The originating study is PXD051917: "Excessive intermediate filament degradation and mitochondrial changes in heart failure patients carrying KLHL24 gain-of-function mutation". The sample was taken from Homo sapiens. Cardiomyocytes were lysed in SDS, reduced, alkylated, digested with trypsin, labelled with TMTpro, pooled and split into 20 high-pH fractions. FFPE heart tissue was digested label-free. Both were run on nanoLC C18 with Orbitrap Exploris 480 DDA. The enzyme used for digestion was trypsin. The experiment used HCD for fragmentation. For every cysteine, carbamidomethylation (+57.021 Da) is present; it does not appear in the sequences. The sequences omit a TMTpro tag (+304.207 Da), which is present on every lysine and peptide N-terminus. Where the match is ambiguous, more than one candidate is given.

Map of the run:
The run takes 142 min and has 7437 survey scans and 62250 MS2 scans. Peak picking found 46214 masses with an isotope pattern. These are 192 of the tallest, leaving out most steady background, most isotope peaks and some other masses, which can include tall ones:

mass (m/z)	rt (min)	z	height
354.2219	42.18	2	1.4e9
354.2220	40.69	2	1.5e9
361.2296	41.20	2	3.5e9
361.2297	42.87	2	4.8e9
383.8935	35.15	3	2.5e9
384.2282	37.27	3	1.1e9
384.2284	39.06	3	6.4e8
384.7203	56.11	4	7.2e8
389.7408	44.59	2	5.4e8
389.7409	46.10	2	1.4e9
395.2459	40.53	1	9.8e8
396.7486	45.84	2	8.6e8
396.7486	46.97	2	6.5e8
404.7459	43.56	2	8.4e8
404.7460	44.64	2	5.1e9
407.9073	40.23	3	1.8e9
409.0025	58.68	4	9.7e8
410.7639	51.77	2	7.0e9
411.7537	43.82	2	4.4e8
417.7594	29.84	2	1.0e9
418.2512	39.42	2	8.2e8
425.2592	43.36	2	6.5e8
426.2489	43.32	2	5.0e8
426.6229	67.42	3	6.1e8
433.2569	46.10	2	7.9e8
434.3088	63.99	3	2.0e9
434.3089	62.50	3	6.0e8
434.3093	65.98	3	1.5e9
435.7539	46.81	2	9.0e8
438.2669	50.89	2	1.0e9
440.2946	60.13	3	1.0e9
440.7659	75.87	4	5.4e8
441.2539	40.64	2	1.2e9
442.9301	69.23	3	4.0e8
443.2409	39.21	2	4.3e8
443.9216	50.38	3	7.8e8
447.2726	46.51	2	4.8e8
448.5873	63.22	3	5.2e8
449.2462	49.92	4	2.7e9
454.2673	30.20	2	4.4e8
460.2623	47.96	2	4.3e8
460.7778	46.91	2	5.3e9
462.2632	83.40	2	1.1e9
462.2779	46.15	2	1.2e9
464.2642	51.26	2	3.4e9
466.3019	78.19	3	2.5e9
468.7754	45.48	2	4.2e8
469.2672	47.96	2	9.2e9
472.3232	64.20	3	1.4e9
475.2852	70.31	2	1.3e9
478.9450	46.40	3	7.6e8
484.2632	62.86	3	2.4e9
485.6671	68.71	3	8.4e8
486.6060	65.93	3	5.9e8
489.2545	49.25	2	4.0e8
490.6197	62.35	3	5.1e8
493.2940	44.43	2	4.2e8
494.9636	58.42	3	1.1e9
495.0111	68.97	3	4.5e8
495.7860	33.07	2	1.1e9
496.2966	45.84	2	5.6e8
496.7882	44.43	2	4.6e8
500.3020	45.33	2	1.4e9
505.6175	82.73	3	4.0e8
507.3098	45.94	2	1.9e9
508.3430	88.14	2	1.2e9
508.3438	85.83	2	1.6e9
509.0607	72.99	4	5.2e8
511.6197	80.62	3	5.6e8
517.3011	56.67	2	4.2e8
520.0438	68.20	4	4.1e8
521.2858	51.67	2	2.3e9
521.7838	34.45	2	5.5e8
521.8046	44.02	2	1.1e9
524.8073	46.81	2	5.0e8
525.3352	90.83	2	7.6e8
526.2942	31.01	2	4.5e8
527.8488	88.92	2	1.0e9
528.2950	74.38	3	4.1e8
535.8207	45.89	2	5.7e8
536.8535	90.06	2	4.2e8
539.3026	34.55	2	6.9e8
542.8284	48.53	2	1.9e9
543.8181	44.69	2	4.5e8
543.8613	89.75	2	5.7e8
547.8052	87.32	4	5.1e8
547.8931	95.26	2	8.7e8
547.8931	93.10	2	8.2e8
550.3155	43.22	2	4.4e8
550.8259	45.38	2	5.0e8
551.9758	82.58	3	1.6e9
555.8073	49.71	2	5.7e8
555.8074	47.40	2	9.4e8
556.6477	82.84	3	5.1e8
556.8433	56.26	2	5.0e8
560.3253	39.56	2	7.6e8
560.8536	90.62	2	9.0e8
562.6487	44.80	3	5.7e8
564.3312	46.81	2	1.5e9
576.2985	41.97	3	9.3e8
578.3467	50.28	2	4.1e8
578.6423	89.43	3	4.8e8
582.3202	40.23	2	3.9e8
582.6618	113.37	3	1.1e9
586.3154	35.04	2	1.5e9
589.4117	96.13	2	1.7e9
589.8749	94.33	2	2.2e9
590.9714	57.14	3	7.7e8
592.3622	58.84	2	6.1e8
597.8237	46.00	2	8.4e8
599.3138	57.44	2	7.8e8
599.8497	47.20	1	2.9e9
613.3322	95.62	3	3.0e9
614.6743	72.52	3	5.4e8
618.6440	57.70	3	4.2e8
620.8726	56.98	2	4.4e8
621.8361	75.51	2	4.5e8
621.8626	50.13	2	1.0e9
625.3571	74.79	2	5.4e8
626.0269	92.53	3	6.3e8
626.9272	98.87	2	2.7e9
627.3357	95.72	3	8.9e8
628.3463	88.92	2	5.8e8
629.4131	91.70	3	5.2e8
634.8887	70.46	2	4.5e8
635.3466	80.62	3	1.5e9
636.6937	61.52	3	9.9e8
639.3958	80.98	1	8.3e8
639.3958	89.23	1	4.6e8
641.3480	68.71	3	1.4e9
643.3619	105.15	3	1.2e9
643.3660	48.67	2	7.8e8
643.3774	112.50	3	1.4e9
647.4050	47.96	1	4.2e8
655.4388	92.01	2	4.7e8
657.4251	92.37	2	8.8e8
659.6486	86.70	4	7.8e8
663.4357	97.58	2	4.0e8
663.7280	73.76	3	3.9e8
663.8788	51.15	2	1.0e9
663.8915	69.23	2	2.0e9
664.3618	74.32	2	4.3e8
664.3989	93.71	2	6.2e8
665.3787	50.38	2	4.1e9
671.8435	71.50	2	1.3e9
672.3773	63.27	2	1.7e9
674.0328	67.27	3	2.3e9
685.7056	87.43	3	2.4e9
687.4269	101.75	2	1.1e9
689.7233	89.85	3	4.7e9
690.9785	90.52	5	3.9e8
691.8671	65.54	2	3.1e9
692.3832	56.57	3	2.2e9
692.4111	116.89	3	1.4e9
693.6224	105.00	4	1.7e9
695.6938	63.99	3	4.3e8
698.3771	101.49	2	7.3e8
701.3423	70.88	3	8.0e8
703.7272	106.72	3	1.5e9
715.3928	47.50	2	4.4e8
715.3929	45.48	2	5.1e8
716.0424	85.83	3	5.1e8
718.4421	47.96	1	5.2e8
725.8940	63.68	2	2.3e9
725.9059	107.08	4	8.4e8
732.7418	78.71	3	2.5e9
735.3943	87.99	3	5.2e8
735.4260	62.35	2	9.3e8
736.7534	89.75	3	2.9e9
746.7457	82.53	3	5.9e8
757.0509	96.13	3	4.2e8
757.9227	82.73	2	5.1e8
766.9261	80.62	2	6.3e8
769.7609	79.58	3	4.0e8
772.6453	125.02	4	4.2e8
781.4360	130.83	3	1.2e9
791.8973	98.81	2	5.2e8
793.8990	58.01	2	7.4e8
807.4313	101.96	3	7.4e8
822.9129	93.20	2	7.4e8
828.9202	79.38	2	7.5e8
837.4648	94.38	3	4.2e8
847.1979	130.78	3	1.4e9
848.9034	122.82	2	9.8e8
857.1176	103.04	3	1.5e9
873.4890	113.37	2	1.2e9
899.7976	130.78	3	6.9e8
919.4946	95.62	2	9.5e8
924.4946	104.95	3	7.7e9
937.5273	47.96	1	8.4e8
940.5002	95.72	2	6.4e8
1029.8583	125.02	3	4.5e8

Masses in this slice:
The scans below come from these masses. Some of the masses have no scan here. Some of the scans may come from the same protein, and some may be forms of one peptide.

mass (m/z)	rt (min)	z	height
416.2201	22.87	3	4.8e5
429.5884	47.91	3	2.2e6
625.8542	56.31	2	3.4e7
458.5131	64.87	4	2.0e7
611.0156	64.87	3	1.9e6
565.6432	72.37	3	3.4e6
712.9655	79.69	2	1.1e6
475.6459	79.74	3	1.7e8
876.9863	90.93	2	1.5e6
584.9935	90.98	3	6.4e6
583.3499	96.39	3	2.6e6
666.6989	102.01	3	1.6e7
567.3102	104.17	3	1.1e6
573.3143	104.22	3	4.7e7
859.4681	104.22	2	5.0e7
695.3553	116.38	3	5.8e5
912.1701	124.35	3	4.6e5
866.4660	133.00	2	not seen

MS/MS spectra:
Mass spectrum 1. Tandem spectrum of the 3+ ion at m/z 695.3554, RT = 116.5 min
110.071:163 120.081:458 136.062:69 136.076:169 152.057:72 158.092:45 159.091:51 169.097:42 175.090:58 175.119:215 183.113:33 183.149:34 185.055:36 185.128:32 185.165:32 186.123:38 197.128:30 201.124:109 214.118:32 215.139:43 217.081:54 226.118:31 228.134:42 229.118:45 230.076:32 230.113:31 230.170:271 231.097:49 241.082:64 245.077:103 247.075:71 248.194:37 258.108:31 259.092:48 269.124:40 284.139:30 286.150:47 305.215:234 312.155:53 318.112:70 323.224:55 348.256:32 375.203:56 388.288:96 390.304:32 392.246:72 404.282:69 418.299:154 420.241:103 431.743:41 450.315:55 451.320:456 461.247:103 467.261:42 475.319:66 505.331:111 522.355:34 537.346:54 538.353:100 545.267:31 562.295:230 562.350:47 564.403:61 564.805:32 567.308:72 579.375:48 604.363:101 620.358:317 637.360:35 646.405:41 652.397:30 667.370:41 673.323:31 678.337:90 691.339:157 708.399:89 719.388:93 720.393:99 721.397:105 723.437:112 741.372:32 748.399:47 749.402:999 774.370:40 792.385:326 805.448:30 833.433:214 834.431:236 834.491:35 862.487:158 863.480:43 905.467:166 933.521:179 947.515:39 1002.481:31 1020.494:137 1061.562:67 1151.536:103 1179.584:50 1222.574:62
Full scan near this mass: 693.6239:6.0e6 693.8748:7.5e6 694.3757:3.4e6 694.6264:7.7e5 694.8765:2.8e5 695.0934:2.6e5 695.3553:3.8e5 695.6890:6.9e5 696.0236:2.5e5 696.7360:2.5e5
Candidate: SLDEIAMDLTETGTQR
Match probability: 99%
Source protein: FERM domain-containing protein 4B (FRMD4B, Q9Y2L6)
Annotation: {"y1-NH3+": 158.092, "y1+": 175.119, "y2-NH3+": 286.150, "tag ion": 305.215, "int(AMD)": 318.112, "b1+": 392.246, "y4+": 461.247, "b2+": 505.331, "y5-NH3+": 545.267, "y5+": 562.295, "b3+": 620.358, "y6-H2O+": 673.323, "y6+": 691.339, "b4+": 749.402, "y7-H2O+": 774.370, "y7+": 792.385, "a5+": 834.491, "b5+": 862.487, "y8+": 905.467, "b6+": 933.521, "y9-H2O+": 1002.481, "y9+": 1020.494, "y10+": 1151.536, "b8+": 1179.584, "y11+": 1222.574}

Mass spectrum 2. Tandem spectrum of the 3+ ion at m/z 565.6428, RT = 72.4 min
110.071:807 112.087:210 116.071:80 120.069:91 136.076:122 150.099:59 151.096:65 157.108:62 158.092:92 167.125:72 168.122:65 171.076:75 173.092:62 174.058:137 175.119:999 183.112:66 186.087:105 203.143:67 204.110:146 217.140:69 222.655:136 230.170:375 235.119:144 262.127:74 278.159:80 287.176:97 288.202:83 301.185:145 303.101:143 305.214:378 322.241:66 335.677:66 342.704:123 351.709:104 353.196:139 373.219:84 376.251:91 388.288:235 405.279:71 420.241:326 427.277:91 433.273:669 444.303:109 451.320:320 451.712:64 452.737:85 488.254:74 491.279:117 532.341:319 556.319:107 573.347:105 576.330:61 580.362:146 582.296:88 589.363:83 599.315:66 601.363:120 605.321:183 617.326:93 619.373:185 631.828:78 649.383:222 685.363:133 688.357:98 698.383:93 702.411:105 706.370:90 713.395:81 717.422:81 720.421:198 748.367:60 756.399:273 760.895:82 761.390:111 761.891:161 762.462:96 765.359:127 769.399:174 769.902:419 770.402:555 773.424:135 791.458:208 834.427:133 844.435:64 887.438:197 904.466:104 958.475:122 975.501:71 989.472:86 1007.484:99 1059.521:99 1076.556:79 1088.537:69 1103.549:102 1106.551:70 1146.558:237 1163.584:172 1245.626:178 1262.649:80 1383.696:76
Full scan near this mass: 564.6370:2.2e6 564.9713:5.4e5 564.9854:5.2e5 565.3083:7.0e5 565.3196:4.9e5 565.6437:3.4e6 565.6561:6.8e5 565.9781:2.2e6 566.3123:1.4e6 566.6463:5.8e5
Candidate: QVSTAMAEEIRR
Match probability: 99%
Source protein: Mitofusin-2 (MFN2, O95140)
Annotation: {"immonium R-NH3": 112.087, "y1-H2O+": 157.108, "y1-NH3+": 158.092, "y1+": 175.119, "y3++": 222.655, "y4++": 287.176, "tag ion": 305.214, "a1+": 405.279, "y3-NH3+": 427.277, "b1+": 433.273, "y3+": 444.303, "y7++": 452.737, "y8++": 488.254, "b2+": 532.341, "y4-NH3+": 556.319, "y4+": 573.347, "y10++": 582.296, "b3-H2O+": 601.363, "b3+": 619.373, "y11++": 631.828, "y5-NH3+": 685.363, "b4-H2O+": 702.411, "b4+": 720.421, "y6-NH3+": 756.399, "y6+": 773.424, "b5+": 791.458, "y7-NH3+": 887.438, "y7+": 904.466, "y8-NH3+": 958.475, "y8+": 975.501, "y9-NH3+": 1059.521, "y9+": 1076.556, "y10-NH3+": 1146.558, "y10+": 1163.584, "y11-NH3+": 1245.626, "y11+": 1262.649}

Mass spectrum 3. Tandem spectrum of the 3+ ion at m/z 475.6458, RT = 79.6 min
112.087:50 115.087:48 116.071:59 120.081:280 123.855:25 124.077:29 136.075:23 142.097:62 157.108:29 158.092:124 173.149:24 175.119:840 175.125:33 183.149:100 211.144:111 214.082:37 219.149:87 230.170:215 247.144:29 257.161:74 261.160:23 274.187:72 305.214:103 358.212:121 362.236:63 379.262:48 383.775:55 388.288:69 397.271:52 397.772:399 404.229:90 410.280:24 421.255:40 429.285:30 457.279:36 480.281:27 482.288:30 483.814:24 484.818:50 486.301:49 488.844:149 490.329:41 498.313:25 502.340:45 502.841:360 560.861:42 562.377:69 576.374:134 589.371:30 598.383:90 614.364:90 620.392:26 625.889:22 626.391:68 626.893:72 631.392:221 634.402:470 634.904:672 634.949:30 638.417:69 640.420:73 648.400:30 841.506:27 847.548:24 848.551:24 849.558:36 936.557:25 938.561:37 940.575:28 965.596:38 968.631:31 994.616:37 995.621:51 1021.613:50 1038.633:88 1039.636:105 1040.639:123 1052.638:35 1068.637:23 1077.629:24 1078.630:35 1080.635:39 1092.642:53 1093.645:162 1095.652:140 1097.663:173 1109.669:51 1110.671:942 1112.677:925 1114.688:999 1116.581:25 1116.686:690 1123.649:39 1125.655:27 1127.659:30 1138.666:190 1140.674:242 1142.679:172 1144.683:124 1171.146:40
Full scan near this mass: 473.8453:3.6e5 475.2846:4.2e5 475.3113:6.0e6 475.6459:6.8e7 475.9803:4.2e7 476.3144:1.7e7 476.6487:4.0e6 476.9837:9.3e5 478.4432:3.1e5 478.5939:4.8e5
Candidate: GKPLFVR
Match probability: 99%
Source protein: Putative cytochrome b-c1 complex subunit Rieske-like protein 1 (UQCRFS1P1, P0C7P4) (or a close relative)
Annotation: {"immonium R-NH3": 112.087, "immonium F": 120.081, "y1-H2O+": 157.108, "y1-NH3+": 158.092, "y1+": 175.119, "y2-NH3+": 257.161, "y2+": 274.187, "tag ion": 305.214, "int(PLF)": 358.212, "b1+": 362.236, "b2++": 397.772, "y3-NH3+": 404.229, "y3+": 421.255, "int(PLFV)": 457.279, "b4++": 502.841, "b5++": 576.374, "y5-NH3+": 614.364, "y5+": 631.392}

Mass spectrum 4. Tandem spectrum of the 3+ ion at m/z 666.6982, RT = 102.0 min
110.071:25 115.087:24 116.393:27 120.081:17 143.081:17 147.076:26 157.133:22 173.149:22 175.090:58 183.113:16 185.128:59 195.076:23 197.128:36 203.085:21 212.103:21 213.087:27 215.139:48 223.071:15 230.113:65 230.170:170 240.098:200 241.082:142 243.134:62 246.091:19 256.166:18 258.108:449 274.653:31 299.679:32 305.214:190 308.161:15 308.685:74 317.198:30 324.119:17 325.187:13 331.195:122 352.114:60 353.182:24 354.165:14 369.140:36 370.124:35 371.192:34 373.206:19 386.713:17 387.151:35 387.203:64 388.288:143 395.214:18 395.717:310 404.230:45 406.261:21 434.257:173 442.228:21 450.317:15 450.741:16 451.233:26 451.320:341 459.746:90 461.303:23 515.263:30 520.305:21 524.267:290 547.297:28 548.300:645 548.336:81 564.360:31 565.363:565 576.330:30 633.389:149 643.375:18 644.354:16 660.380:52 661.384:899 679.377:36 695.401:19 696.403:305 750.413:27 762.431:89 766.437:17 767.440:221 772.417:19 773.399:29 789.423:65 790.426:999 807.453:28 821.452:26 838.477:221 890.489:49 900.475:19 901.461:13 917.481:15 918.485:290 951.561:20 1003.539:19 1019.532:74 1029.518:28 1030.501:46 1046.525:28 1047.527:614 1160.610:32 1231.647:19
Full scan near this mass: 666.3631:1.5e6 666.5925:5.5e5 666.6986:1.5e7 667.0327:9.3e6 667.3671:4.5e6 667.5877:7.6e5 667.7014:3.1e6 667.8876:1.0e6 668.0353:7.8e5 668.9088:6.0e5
Candidate: ENLEQEIAAMNK
Match probability: 99%
Source protein: Mitofusin-2 (MFN2, O95140)
Annotation: {"int(AA-CO)": 115.087, "int(AA)": 143.081, "int(IA-CO)": 157.133, "int(AM-CO)": 175.090, "int(IA)": 185.128, "int(AM)": 203.085, "int(LE-CO)": 215.139, "int(EQ-CO)": 230.113, "int(EQ-H2O)": 240.098, "int(LE)": 243.134, "int(MN)": 246.091, "int(IAA)": 256.166, "int(EQ)": 258.108, "tag ion": 305.214, "int(LEQ-H2O)": 353.182, "int(EQE-H2O)": 369.140, "int(LEQ)": 371.192, "int(EQE)": 387.151, "int(IAAM)": 387.203, "a1+": 406.261, "b1+": 434.257, "int(QEIA)": 442.228, "y1+": 451.320, "a2+": 520.305, "b2+": 548.300, "y2-NH3+": 548.336, "y2+": 565.363, "a3+": 633.389, "b3-H2O+": 643.375, "b3-NH3+": 644.354, "b3+": 661.384, "y3-NH3+": 679.377, "y3+": 696.403, "y4-NH3+": 750.413, "a4+": 762.431, "y4+": 767.440, "b4-H2O+": 772.417, "b4-NH3+": 773.399, "b4+": 790.426, "y5-NH3+": 821.452, "y5+": 838.477, "a5+": 890.489, "b5-H2O+": 900.475, "b5-NH3+": 901.461, "b5+": 918.485, "y6+": 951.561, "a6+": 1019.532, "b6-H2O+": 1029.518, "b6-NH3+": 1030.501, "b6+": 1047.527, "b7+": 1160.610, "b8+": 1231.647}

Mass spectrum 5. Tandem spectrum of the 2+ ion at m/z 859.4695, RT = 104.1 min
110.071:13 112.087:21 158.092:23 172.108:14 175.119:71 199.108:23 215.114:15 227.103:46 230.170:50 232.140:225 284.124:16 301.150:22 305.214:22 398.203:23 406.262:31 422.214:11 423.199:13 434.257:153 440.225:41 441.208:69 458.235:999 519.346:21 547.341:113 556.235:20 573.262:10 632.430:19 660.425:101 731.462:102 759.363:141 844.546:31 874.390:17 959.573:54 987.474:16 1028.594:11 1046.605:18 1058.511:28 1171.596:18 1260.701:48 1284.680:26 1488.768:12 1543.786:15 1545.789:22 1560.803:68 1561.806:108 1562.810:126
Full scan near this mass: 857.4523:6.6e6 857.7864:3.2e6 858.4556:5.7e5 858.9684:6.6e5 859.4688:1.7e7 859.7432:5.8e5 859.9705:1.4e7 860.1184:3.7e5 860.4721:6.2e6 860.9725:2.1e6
Candidate: ELLALDSVDPEGR
Match probability: 99%
Source protein: BAG family molecular chaperone regulator 3 (BAG3, O95817)
Annotation: {"immonium R-NH3": 112.087, "y1-NH3+": 158.092, "y1+": 175.119, "int(PE-CO)": 199.108, "y2-NH3+": 215.114, "int(PE)": 227.103, "y2+": 232.140, "int(PEG)": 284.124, "tag ion": 305.214, "a1+": 406.262, "b1+": 434.257, "y4-H2O+": 440.225, "y4-NH3+": 441.208, "y4+": 458.235, "a2+": 519.346, "b2+": 547.341, "y5-NH3+": 556.235, "y5+": 573.262, "a3+": 632.430, "b3+": 660.425, "b4+": 731.462, "y7+": 759.363, "b5+": 844.546, "y8+": 874.390, "b6+": 959.573, "y9+": 987.474, "b7-H2O+": 1028.594, "b7+": 1046.605, "y10+": 1058.511, "y11+": 1171.596, "b9+": 1260.701, "y12+": 1284.680}

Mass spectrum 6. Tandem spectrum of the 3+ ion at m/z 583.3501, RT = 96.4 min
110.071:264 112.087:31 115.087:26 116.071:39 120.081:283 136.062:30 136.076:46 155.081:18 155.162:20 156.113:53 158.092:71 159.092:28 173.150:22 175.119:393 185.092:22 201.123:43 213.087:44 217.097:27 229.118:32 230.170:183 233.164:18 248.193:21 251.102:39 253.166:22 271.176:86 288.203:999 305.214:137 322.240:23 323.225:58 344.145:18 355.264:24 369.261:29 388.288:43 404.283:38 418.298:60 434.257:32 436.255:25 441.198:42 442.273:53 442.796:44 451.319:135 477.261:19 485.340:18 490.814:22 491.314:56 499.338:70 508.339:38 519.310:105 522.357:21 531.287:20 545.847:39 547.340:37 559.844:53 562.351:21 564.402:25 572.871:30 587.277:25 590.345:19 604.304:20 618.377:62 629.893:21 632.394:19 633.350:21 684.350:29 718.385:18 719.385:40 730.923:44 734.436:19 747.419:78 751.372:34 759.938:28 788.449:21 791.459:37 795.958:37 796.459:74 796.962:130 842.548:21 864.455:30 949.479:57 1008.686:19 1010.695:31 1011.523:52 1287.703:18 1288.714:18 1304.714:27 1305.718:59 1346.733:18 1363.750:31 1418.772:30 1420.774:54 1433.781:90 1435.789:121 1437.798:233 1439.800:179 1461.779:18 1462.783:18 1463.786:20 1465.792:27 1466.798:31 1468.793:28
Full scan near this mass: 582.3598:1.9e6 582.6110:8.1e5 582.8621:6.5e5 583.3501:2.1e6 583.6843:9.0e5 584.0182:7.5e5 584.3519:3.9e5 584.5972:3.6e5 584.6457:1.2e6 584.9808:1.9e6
Candidate: KFLFNSDLR
Match probability: 99%
Source protein: Very low-density lipoprotein receptor (VLDLR, P98155)
Annotation: {"immonium R-NH3": 112.087, "immonium F": 120.081, "y1-NH3+": 158.092, "y1+": 175.119, "y2-NH3+": 271.176, "y2+": 288.203, "tag ion": 305.214, "b1++": 369.261, "b2++": 442.796, "b3++": 499.338, "b4++": 572.871, "y5-NH3+": 587.277, "y5+": 604.304, "b5++": 629.893, "b7++": 730.923, "y6+": 751.372, "y7+": 864.455, "y8+": 1011.523}

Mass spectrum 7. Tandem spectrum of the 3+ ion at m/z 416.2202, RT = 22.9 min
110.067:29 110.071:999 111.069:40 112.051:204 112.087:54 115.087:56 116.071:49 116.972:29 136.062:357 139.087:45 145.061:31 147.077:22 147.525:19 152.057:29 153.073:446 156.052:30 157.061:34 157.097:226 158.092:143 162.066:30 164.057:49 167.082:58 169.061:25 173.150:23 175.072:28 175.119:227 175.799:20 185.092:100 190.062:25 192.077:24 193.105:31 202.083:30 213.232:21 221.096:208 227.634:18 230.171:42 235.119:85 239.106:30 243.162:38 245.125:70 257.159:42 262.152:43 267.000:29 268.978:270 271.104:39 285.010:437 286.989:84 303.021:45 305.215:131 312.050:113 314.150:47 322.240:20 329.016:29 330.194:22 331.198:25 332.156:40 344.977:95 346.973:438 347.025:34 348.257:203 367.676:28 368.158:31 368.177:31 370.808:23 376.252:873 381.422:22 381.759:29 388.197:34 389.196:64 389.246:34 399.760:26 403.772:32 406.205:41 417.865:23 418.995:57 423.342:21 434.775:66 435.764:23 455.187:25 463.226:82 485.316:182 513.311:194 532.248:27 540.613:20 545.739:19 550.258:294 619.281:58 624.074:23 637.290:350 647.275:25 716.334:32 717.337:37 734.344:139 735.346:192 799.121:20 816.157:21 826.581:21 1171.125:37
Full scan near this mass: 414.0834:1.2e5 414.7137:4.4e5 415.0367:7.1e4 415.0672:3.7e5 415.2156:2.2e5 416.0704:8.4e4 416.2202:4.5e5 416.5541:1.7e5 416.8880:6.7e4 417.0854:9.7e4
Candidate: AHPSSGGSSR
Match probability: 99%
Source protein: Phosphopentomutase (PGM2, Q96G03)
Annotation: {"immonium H": 110.071, "immonium R-NH3": 112.087, "int(SG)": 145.061, "int(SS-CO)": 147.077, "int(SS-H2O)": 157.061, "int(PS-CO)": 157.097, "y1-NH3+": 158.092, "int(PS-H2O)": 167.082, "int(SS)": 175.072, "y1+": 175.119, "int(PS)": 185.092, "int(SGG)": 202.083, "int(HP)": 235.119, "y2-NH3+": 245.125, "b2++": 257.159, "y2+": 262.152, "tag ion": 305.215, "y3-NH3+": 332.156, "a1+": 348.257, "y8++": 367.676, "b1+": 376.252, "y4-H2O+": 388.197, "y4+": 406.205, "y5+": 463.226, "a2+": 485.316, "b2+": 513.311, "y6-H2O+": 532.248, "y6+": 550.258, "y7-H2O+": 619.281, "y7+": 637.290, "y8-H2O+": 716.334, "y8+": 734.344}

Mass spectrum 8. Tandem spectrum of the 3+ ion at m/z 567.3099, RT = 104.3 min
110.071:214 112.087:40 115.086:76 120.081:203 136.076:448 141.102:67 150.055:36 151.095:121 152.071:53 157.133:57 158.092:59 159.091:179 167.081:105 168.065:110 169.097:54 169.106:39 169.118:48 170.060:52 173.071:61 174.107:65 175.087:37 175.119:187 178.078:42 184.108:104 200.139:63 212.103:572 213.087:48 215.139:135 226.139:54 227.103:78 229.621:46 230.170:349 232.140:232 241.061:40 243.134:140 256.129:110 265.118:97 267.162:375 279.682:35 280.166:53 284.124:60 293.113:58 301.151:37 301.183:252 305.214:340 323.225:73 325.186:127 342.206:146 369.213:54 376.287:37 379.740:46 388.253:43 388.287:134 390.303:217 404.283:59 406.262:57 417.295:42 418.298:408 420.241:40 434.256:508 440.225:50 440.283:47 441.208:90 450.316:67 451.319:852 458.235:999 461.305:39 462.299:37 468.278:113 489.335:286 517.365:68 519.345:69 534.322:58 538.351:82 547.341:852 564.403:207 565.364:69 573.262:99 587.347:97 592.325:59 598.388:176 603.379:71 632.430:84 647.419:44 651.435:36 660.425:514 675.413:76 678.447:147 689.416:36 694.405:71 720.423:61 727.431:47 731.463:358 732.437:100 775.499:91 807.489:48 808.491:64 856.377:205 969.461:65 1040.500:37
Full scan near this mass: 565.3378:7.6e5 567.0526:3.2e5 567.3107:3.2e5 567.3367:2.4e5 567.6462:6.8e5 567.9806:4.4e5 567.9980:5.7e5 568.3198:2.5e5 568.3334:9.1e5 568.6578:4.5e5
Candidate: ELLALDS[-18.0106]VDPEGR
Match probability: 45%
Other possibilities: ELLALD[-18.0106]SVDPEGR [40%]
The fragments leave the site open.
Source protein: BAG family molecular chaperone regulator 3 (BAG3, O95817)
Annotation for the first candidate: {"immonium R-NH3": 112.087, "y1-NH3+": 158.092, "y1+": 175.119, "y4++": 229.621, "y2+": 232.140, "int(DS[-18.0106]V)": 284.124, "tag ion": 305.214, "a1+": 406.262, "b1+": 434.256, "y4-H2O+": 440.225, "y4-NH3+": 441.208, "y4+": 458.235, "a2+": 519.345, "b2+": 547.341, "y5+": 573.262, "a3+": 632.430, "b3+": 660.425, "b4+": 731.463, "y8+": 856.377, "y9+": 969.461, "y10+": 1040.500}

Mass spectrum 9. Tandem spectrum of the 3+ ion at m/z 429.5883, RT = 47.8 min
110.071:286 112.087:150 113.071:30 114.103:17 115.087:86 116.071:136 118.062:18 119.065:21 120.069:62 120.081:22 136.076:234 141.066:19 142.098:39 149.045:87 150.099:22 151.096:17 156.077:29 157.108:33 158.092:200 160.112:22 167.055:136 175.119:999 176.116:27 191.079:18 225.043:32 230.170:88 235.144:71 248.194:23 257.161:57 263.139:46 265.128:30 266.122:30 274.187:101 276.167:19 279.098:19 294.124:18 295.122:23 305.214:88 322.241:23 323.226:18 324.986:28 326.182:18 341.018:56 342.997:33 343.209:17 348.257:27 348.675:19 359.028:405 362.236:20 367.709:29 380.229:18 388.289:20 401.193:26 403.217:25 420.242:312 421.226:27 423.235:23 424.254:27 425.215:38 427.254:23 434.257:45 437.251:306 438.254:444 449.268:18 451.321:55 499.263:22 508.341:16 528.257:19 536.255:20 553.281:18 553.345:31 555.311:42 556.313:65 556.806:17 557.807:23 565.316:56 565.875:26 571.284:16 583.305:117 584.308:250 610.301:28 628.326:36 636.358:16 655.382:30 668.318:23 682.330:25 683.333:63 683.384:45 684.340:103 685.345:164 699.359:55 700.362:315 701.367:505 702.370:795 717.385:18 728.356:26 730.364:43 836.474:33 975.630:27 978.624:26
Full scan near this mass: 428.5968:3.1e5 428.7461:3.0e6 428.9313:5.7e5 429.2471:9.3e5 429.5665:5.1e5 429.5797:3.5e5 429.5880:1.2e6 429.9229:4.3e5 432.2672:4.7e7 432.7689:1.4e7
Candidate: EGSRLPPAR
Match probability: 60%
Source protein: BAG family molecular chaperone regulator 3 (BAG3, O95817), if the peptide is right
Annotation: {"immonium R-NH3": 112.087, "y1-H2O+": 157.108, "y1-NH3+": 158.092, "y1+": 175.119, "tag ion": 305.214, "y3-NH3+": 326.182, "y3+": 343.209, "b4++": 367.709, "y4-NH3+": 423.235, "b5++": 424.254, "y8++": 427.254, "b1+": 434.257, "y5+": 553.345, "b4-NH3+": 717.385, "y8-NH3+": 836.474}

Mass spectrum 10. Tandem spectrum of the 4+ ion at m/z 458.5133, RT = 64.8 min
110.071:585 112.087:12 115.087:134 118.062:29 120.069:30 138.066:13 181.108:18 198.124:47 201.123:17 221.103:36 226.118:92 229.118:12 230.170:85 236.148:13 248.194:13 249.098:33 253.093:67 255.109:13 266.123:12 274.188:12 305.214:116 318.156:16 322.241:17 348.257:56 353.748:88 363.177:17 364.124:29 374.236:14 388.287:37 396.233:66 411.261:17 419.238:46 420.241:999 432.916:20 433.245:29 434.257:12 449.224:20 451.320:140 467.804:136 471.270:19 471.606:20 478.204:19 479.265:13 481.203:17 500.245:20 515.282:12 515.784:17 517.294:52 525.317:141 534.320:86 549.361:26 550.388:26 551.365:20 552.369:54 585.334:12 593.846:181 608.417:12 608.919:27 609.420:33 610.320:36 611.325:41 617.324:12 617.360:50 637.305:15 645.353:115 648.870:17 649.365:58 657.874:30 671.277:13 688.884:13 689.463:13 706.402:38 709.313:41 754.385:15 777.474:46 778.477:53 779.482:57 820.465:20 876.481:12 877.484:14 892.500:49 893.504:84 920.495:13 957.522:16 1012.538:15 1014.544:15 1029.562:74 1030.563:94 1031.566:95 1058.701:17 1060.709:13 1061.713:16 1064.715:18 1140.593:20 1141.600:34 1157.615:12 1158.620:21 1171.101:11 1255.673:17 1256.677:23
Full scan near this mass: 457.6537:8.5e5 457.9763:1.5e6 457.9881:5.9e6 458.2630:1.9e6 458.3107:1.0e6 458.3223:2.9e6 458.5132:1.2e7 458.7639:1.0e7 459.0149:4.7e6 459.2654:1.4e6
Candidate: DPQHDLDRVK
Match probability: 99%
Source protein: Putative cytochrome b-c1 complex subunit Rieske-like protein 1 (UQCRFS1P1, P0C7P4) (or a close relative)
Annotation: {"immonium H": 110.071, "immonium R-NH3": 112.087, "int(PQ-CO)": 198.124, "int(DL-CO)": 201.123, "int(PQ)": 226.118, "int(DL)": 229.118, "int(HD)": 253.093, "int(QH)": 266.123, "tag ion": 305.214, "y3++": 353.748, "int(PQH)": 363.177, "y7+++": 396.233, "y4++": 411.261, "b1+": 420.241, "b5++": 449.224, "y1+": 451.320, "y5++": 467.804, "y9+++": 471.270, "y9+++ M+1": 471.606, "int(PQHD)": 478.204, "int(HDLD)": 481.203, "int(DLDR)": 500.245, "b2+": 517.294, "y6++": 525.317, "y2+": 550.388, "y7-NH3++": 585.334, "y7++": 593.846, "a3+": 617.360, "b3+": 645.353, "y8-H2O++": 648.870, "y8-NH3++": 649.365, "y8++": 657.874, "y3-NH3+": 689.463, "y9++": 706.402}

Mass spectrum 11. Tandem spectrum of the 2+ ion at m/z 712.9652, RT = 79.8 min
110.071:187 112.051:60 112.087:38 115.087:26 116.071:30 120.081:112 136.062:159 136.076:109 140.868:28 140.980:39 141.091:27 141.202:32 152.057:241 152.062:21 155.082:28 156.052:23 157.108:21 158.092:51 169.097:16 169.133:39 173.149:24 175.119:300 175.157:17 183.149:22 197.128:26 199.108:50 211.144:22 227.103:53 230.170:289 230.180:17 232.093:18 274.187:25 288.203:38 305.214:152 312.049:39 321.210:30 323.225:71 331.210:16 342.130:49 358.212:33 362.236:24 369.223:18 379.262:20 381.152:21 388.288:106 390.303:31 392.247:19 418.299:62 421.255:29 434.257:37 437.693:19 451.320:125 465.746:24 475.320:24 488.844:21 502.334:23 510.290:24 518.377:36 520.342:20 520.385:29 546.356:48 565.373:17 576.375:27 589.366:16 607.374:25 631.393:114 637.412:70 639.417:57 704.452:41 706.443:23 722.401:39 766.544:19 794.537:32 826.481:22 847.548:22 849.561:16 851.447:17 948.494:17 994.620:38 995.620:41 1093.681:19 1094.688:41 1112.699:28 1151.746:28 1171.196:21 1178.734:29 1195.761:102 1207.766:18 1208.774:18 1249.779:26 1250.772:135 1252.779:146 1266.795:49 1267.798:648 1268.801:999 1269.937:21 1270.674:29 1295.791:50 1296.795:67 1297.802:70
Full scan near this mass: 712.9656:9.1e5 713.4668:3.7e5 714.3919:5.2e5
The same neutral mass as scan 3, at another charge and at about the same time. The peaks in common include that scan's b1+, b5++, y1+, y2+, y3+ and y5+.
Candidate: GKPLFVR
Match probability: 90%
Source protein: Putative cytochrome b-c1 complex subunit Rieske-like protein 1 (UQCRFS1P1, P0C7P4) (or a close relative)
Annotation: {"immonium R-NH3": 112.087, "immonium F": 120.081, "y1-H2O+": 157.108, "y1-NH3+": 158.092, "y1+": 175.119, "y2+": 274.187, "tag ion": 305.214, "b1+": 362.236, "y3+": 421.255, "b5++": 576.375, "y5+": 631.393, "p-NH3++": 704.452, "a2+": 766.544, "b2+": 794.537, "b5+": 1151.746}

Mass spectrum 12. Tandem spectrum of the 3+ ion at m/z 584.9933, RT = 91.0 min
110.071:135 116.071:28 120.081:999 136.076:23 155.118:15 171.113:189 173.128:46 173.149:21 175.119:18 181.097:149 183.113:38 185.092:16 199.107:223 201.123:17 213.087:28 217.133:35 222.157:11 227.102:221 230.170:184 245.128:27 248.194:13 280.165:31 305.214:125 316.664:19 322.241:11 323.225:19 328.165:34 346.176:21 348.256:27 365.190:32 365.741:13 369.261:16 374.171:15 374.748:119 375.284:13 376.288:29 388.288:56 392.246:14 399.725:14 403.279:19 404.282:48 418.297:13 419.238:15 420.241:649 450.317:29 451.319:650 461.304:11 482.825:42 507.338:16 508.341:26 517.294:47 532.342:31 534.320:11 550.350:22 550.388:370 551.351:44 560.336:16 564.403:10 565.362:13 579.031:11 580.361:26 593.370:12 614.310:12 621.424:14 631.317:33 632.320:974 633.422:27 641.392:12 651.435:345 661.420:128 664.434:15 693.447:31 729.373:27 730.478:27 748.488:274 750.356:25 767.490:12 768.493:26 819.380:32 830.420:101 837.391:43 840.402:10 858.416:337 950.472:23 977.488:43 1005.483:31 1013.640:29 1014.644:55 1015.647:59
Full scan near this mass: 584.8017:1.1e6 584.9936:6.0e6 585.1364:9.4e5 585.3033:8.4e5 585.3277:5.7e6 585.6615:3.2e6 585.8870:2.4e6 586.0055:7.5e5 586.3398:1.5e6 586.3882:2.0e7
Candidate: DPDPEFPTVK
Match probability: 99%
Source protein: Phosphopentomutase (PGM2, Q96G03)
Annotation: {"immonium F": 120.081, "int(PT-CO)": 171.113, "int(TV-CO)": 173.128, "int(PT-H2O)": 181.097, "int(TV-H2O)": 183.113, "int(PD-CO)": 185.092, "int(PT)": 199.107, "int(TV)": 201.123, "int(PD)": 213.087, "int(FP-CO)": 217.133, "int(PE)": 227.102, "int(FP)": 245.128, "tag ion": 305.214, "int(FPT-H2O)": 328.165, "int(FPT)": 346.176, "y4-H2O++": 365.741, "int(PEF)": 374.171, "y4++": 374.748, "a1+": 392.246, "b1+": 420.241, "y1+": 451.319, "b2+": 517.294, "y2+": 550.388, "b3-H2O+": 614.310, "b3+": 632.320, "y3-H2O+": 633.422, "y3+": 651.435, "b4+": 729.373, "y4-H2O+": 730.478, "y4+": 748.488, "a5+": 830.420, "b5-H2O+": 840.402, "b5+": 858.416, "a6+": 977.488, "b6+": 1005.483}

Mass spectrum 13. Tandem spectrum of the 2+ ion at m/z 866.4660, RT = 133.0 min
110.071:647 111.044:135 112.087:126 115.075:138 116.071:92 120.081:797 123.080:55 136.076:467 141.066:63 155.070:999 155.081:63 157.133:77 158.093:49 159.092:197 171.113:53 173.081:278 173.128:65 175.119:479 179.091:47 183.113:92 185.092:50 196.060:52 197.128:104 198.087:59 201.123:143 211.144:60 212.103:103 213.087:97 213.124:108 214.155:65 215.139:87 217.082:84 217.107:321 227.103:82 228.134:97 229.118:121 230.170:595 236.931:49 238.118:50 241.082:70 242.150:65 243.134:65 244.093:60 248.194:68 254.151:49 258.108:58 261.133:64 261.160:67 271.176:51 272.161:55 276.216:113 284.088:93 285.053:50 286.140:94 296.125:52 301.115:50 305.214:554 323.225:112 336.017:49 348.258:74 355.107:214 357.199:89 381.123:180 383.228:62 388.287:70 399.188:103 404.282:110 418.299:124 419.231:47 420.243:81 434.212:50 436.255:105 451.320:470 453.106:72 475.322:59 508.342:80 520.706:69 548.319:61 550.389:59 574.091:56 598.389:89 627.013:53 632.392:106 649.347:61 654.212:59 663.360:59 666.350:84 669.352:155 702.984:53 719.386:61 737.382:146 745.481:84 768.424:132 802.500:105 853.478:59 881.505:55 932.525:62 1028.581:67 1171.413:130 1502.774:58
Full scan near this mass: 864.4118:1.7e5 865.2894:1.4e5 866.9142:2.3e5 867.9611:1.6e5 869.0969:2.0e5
Candidate: not identified

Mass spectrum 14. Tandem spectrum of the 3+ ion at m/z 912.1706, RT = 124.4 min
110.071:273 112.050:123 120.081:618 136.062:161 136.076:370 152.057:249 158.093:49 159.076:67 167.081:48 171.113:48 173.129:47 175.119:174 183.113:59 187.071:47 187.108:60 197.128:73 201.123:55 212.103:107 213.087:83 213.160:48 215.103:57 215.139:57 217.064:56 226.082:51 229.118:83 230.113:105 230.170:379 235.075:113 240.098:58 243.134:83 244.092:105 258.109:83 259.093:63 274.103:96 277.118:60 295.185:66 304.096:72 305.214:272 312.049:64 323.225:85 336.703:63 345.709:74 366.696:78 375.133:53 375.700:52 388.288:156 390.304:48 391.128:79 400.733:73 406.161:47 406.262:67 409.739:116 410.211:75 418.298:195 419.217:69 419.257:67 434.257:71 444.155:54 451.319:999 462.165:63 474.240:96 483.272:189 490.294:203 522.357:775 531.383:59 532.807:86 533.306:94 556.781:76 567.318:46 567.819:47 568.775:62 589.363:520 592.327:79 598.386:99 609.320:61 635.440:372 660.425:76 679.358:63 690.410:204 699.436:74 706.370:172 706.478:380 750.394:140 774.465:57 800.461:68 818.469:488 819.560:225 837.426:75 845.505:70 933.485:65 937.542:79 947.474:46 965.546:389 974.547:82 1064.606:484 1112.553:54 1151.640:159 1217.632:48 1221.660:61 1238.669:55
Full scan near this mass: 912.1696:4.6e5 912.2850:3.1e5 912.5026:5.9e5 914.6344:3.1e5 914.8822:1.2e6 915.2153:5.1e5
Candidate: NAVTQFVSSM[+15.9949]SASADVLALAK
Match probability: 99%
Source protein: Putative cytochrome b-c1 complex subunit Rieske-like protein 1 (UQCRFS1P1, P0C7P4) (or a close relative)
Annotation: {"immonium F": 120.081, "int(SA)": 159.076, "int(AV)": 171.113, "int(VT-CO)": 173.129, "int(VT-H2O)": 183.113, "int(AD)": 187.071, "int(VS)": 187.108, "int(VT)": 201.123, "int(TQ-H2O)": 212.103, "int(VL)": 213.160, "int(DV)": 215.103, "int(SM[+15.9949]-H2O)": 217.064, "int(TQ)": 230.113, "int(SM[+15.9949])": 235.075, "int(SAD)": 274.103, "tag ion": 305.214, "b1+": 419.257, "y1+": 451.319, "b2+": 490.294, "y2+": 522.357, "b3+": 589.363, "y3+": 635.440, "b4+": 690.410, "y4+": 706.478, "b5-H2O+": 800.461, "b5+": 818.469, "y5+": 819.560, "a6+": 937.542, "b6+": 965.546, "b7+": 1064.606, "b8+": 1151.640, "b9+": 1238.669}

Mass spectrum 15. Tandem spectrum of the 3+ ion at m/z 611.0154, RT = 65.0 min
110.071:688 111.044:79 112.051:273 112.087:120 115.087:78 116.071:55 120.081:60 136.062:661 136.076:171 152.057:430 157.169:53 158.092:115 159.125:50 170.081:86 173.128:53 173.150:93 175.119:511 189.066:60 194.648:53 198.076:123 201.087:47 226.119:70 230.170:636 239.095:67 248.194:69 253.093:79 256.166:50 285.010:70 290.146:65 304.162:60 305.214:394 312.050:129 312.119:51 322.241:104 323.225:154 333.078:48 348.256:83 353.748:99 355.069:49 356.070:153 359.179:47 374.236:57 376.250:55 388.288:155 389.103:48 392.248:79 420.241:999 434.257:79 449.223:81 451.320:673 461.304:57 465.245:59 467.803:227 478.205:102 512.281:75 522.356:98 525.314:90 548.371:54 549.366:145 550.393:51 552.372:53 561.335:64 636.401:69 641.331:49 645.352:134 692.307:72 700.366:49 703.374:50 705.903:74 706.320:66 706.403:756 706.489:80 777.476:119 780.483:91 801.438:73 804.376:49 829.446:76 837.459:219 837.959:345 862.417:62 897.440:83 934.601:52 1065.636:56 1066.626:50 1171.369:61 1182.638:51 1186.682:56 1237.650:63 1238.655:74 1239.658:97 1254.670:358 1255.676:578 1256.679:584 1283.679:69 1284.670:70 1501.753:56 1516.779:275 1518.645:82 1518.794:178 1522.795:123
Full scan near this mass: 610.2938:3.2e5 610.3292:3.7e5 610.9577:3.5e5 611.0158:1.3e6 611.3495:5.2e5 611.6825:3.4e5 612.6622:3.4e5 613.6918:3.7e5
The same neutral mass as scan 10, in a different charge state and at about the same time. Shared peaks include that scan's b3+, b5++, y1+, y2+, y3++, y5++, y6++ and y9++.
Candidate: DPQHDLDRVK
Match probability: 99%
Source protein: Putative cytochrome b-c1 complex subunit Rieske-like protein 1 (UQCRFS1P1, P0C7P4) (or a close relative)
Annotation: {"immonium H": 110.071, "immonium R-NH3": 112.087, "tag ion": 305.214, "y3++": 353.748, "a1+": 392.248, "b1+": 420.241, "b5++": 449.223, "y1+": 451.320, "y5++": 467.803, "int(PQHD)": 478.205, "y6++": 525.314, "y2+": 550.393, "b8++": 641.331, "b3+": 645.352, "int(PQHDLD)": 706.320, "y9++": 706.403, "y3+": 706.489, "b5+": 897.440, "y5+": 934.601, "y7+": 1186.682}

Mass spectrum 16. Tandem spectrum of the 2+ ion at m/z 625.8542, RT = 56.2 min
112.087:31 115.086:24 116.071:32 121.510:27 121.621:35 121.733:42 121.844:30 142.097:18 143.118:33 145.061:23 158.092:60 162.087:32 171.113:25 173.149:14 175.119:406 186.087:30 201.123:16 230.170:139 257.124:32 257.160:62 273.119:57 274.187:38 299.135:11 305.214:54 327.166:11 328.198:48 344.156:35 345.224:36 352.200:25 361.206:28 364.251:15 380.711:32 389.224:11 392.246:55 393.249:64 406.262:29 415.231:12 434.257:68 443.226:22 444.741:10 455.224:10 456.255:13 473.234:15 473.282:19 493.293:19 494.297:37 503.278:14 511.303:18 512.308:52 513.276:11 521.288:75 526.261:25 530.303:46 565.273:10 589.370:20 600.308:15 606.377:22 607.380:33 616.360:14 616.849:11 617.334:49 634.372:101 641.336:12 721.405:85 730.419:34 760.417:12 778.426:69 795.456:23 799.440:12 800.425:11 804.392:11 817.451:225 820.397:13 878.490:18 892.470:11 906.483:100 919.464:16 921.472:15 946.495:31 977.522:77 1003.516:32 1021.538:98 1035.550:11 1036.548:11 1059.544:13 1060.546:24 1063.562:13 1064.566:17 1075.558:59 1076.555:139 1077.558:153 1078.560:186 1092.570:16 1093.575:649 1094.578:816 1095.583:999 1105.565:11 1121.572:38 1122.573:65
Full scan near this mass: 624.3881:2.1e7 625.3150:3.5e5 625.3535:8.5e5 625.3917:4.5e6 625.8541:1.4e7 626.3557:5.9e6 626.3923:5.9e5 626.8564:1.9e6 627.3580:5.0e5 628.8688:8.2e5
Candidate: ESLSGQAVR
Match probability: 99%
Source protein: Putative cytochrome b-c1 complex subunit Rieske-like protein 1 (UQCRFS1P1, P0C7P4) (or a close relative)
Annotation: {"immonium R-NH3": 112.087, "y1-NH3+": 158.092, "y1+": 175.119, "int(GQA)": 257.124, "y2-NH3+": 257.160, "int(SGQ)": 273.119, "y2+": 274.187, "tag ion": 305.214, "y3-NH3+": 328.198, "int(SGQA)": 344.156, "y3+": 345.224, "a1+": 406.262, "b1+": 434.257, "y4-NH3+": 456.255, "y4+": 473.282, "a2+": 493.293, "b2-H2O+": 503.278, "y5-NH3+": 513.276, "b2+": 521.288, "y5+": 530.303, "y6-NH3+": 600.308, "a3+": 606.377, "b3-H2O+": 616.360, "p-H2O++": 616.849, "y6+": 617.334, "b3+": 634.372, "b4+": 721.405, "y7+": 730.419, "b5-H2O+": 760.417, "b5+": 778.426, "y8-H2O+": 799.440, "y8-NH3+": 800.425, "y8+": 817.451, "a6+": 878.490, "b6+": 906.483, "b7+": 977.522}

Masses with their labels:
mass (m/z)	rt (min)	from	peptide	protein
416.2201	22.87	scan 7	AHPSSGGSSR	PGM2
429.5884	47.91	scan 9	EGSRLPPAR (uncertain)	BAG3, if the peptide is right
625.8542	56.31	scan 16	ESLSGQAVR	UQCRFS1P1 (or a close relative)
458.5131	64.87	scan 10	DPQHDLDRVK	UQCRFS1P1 (or a close relative)
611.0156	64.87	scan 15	DPQHDLDRVK	UQCRFS1P1 (or a close relative)
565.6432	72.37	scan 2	QVSTAMAEEIRR	MFN2
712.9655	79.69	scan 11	GKPLFVR	UQCRFS1P1 (or a close relative)
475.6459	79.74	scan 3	GKPLFVR	UQCRFS1P1 (or a close relative)
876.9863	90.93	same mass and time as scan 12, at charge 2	DPDPEFPTVK	PGM2
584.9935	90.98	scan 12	DPDPEFPTVK	PGM2
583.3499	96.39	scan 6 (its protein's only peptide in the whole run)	KFLFNSDLR	VLDLR (rests on one peptide)
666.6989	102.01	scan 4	ENLEQEIAAMNK	MFN2
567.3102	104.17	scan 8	ELLALDS[-18.0106]VDPEGR (site uncertain)	BAG3
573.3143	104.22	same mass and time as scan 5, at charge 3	ELLALDSVDPEGR	BAG3
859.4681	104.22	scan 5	ELLALDSVDPEGR	BAG3
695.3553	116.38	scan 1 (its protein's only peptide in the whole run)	SLDEIAMDLTETGTQR	FRMD4B (rests on one peptide)
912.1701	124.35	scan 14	NAVTQFVSSM[+15.9949]SASADVLALAK	UQCRFS1P1 (or a close relative)
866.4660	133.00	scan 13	unknown	-

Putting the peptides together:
- Scans 2 and 4: 2 peptides of Mitofusin-2 (MFN2, O95140). These scans cover residues 429-440 and 708-719 of its 757 residues.
- Scans 3, 10, 11, 14, 15 and 16: 4 peptides of Putative cytochrome b-c1 complex subunit Rieske-like protein 1 (UQCRFS1P1, P0C7P4). These scans cover residues 62-70, 140-160, 180-186 and 206-215 of its 283 residues. Each could also come from a close relative.
- Scans 7 and 12: 2 peptides of Phosphopentomutase (PGM2, Q96G03). These scans cover residues 109-118 and 283-292 of its 612 residues.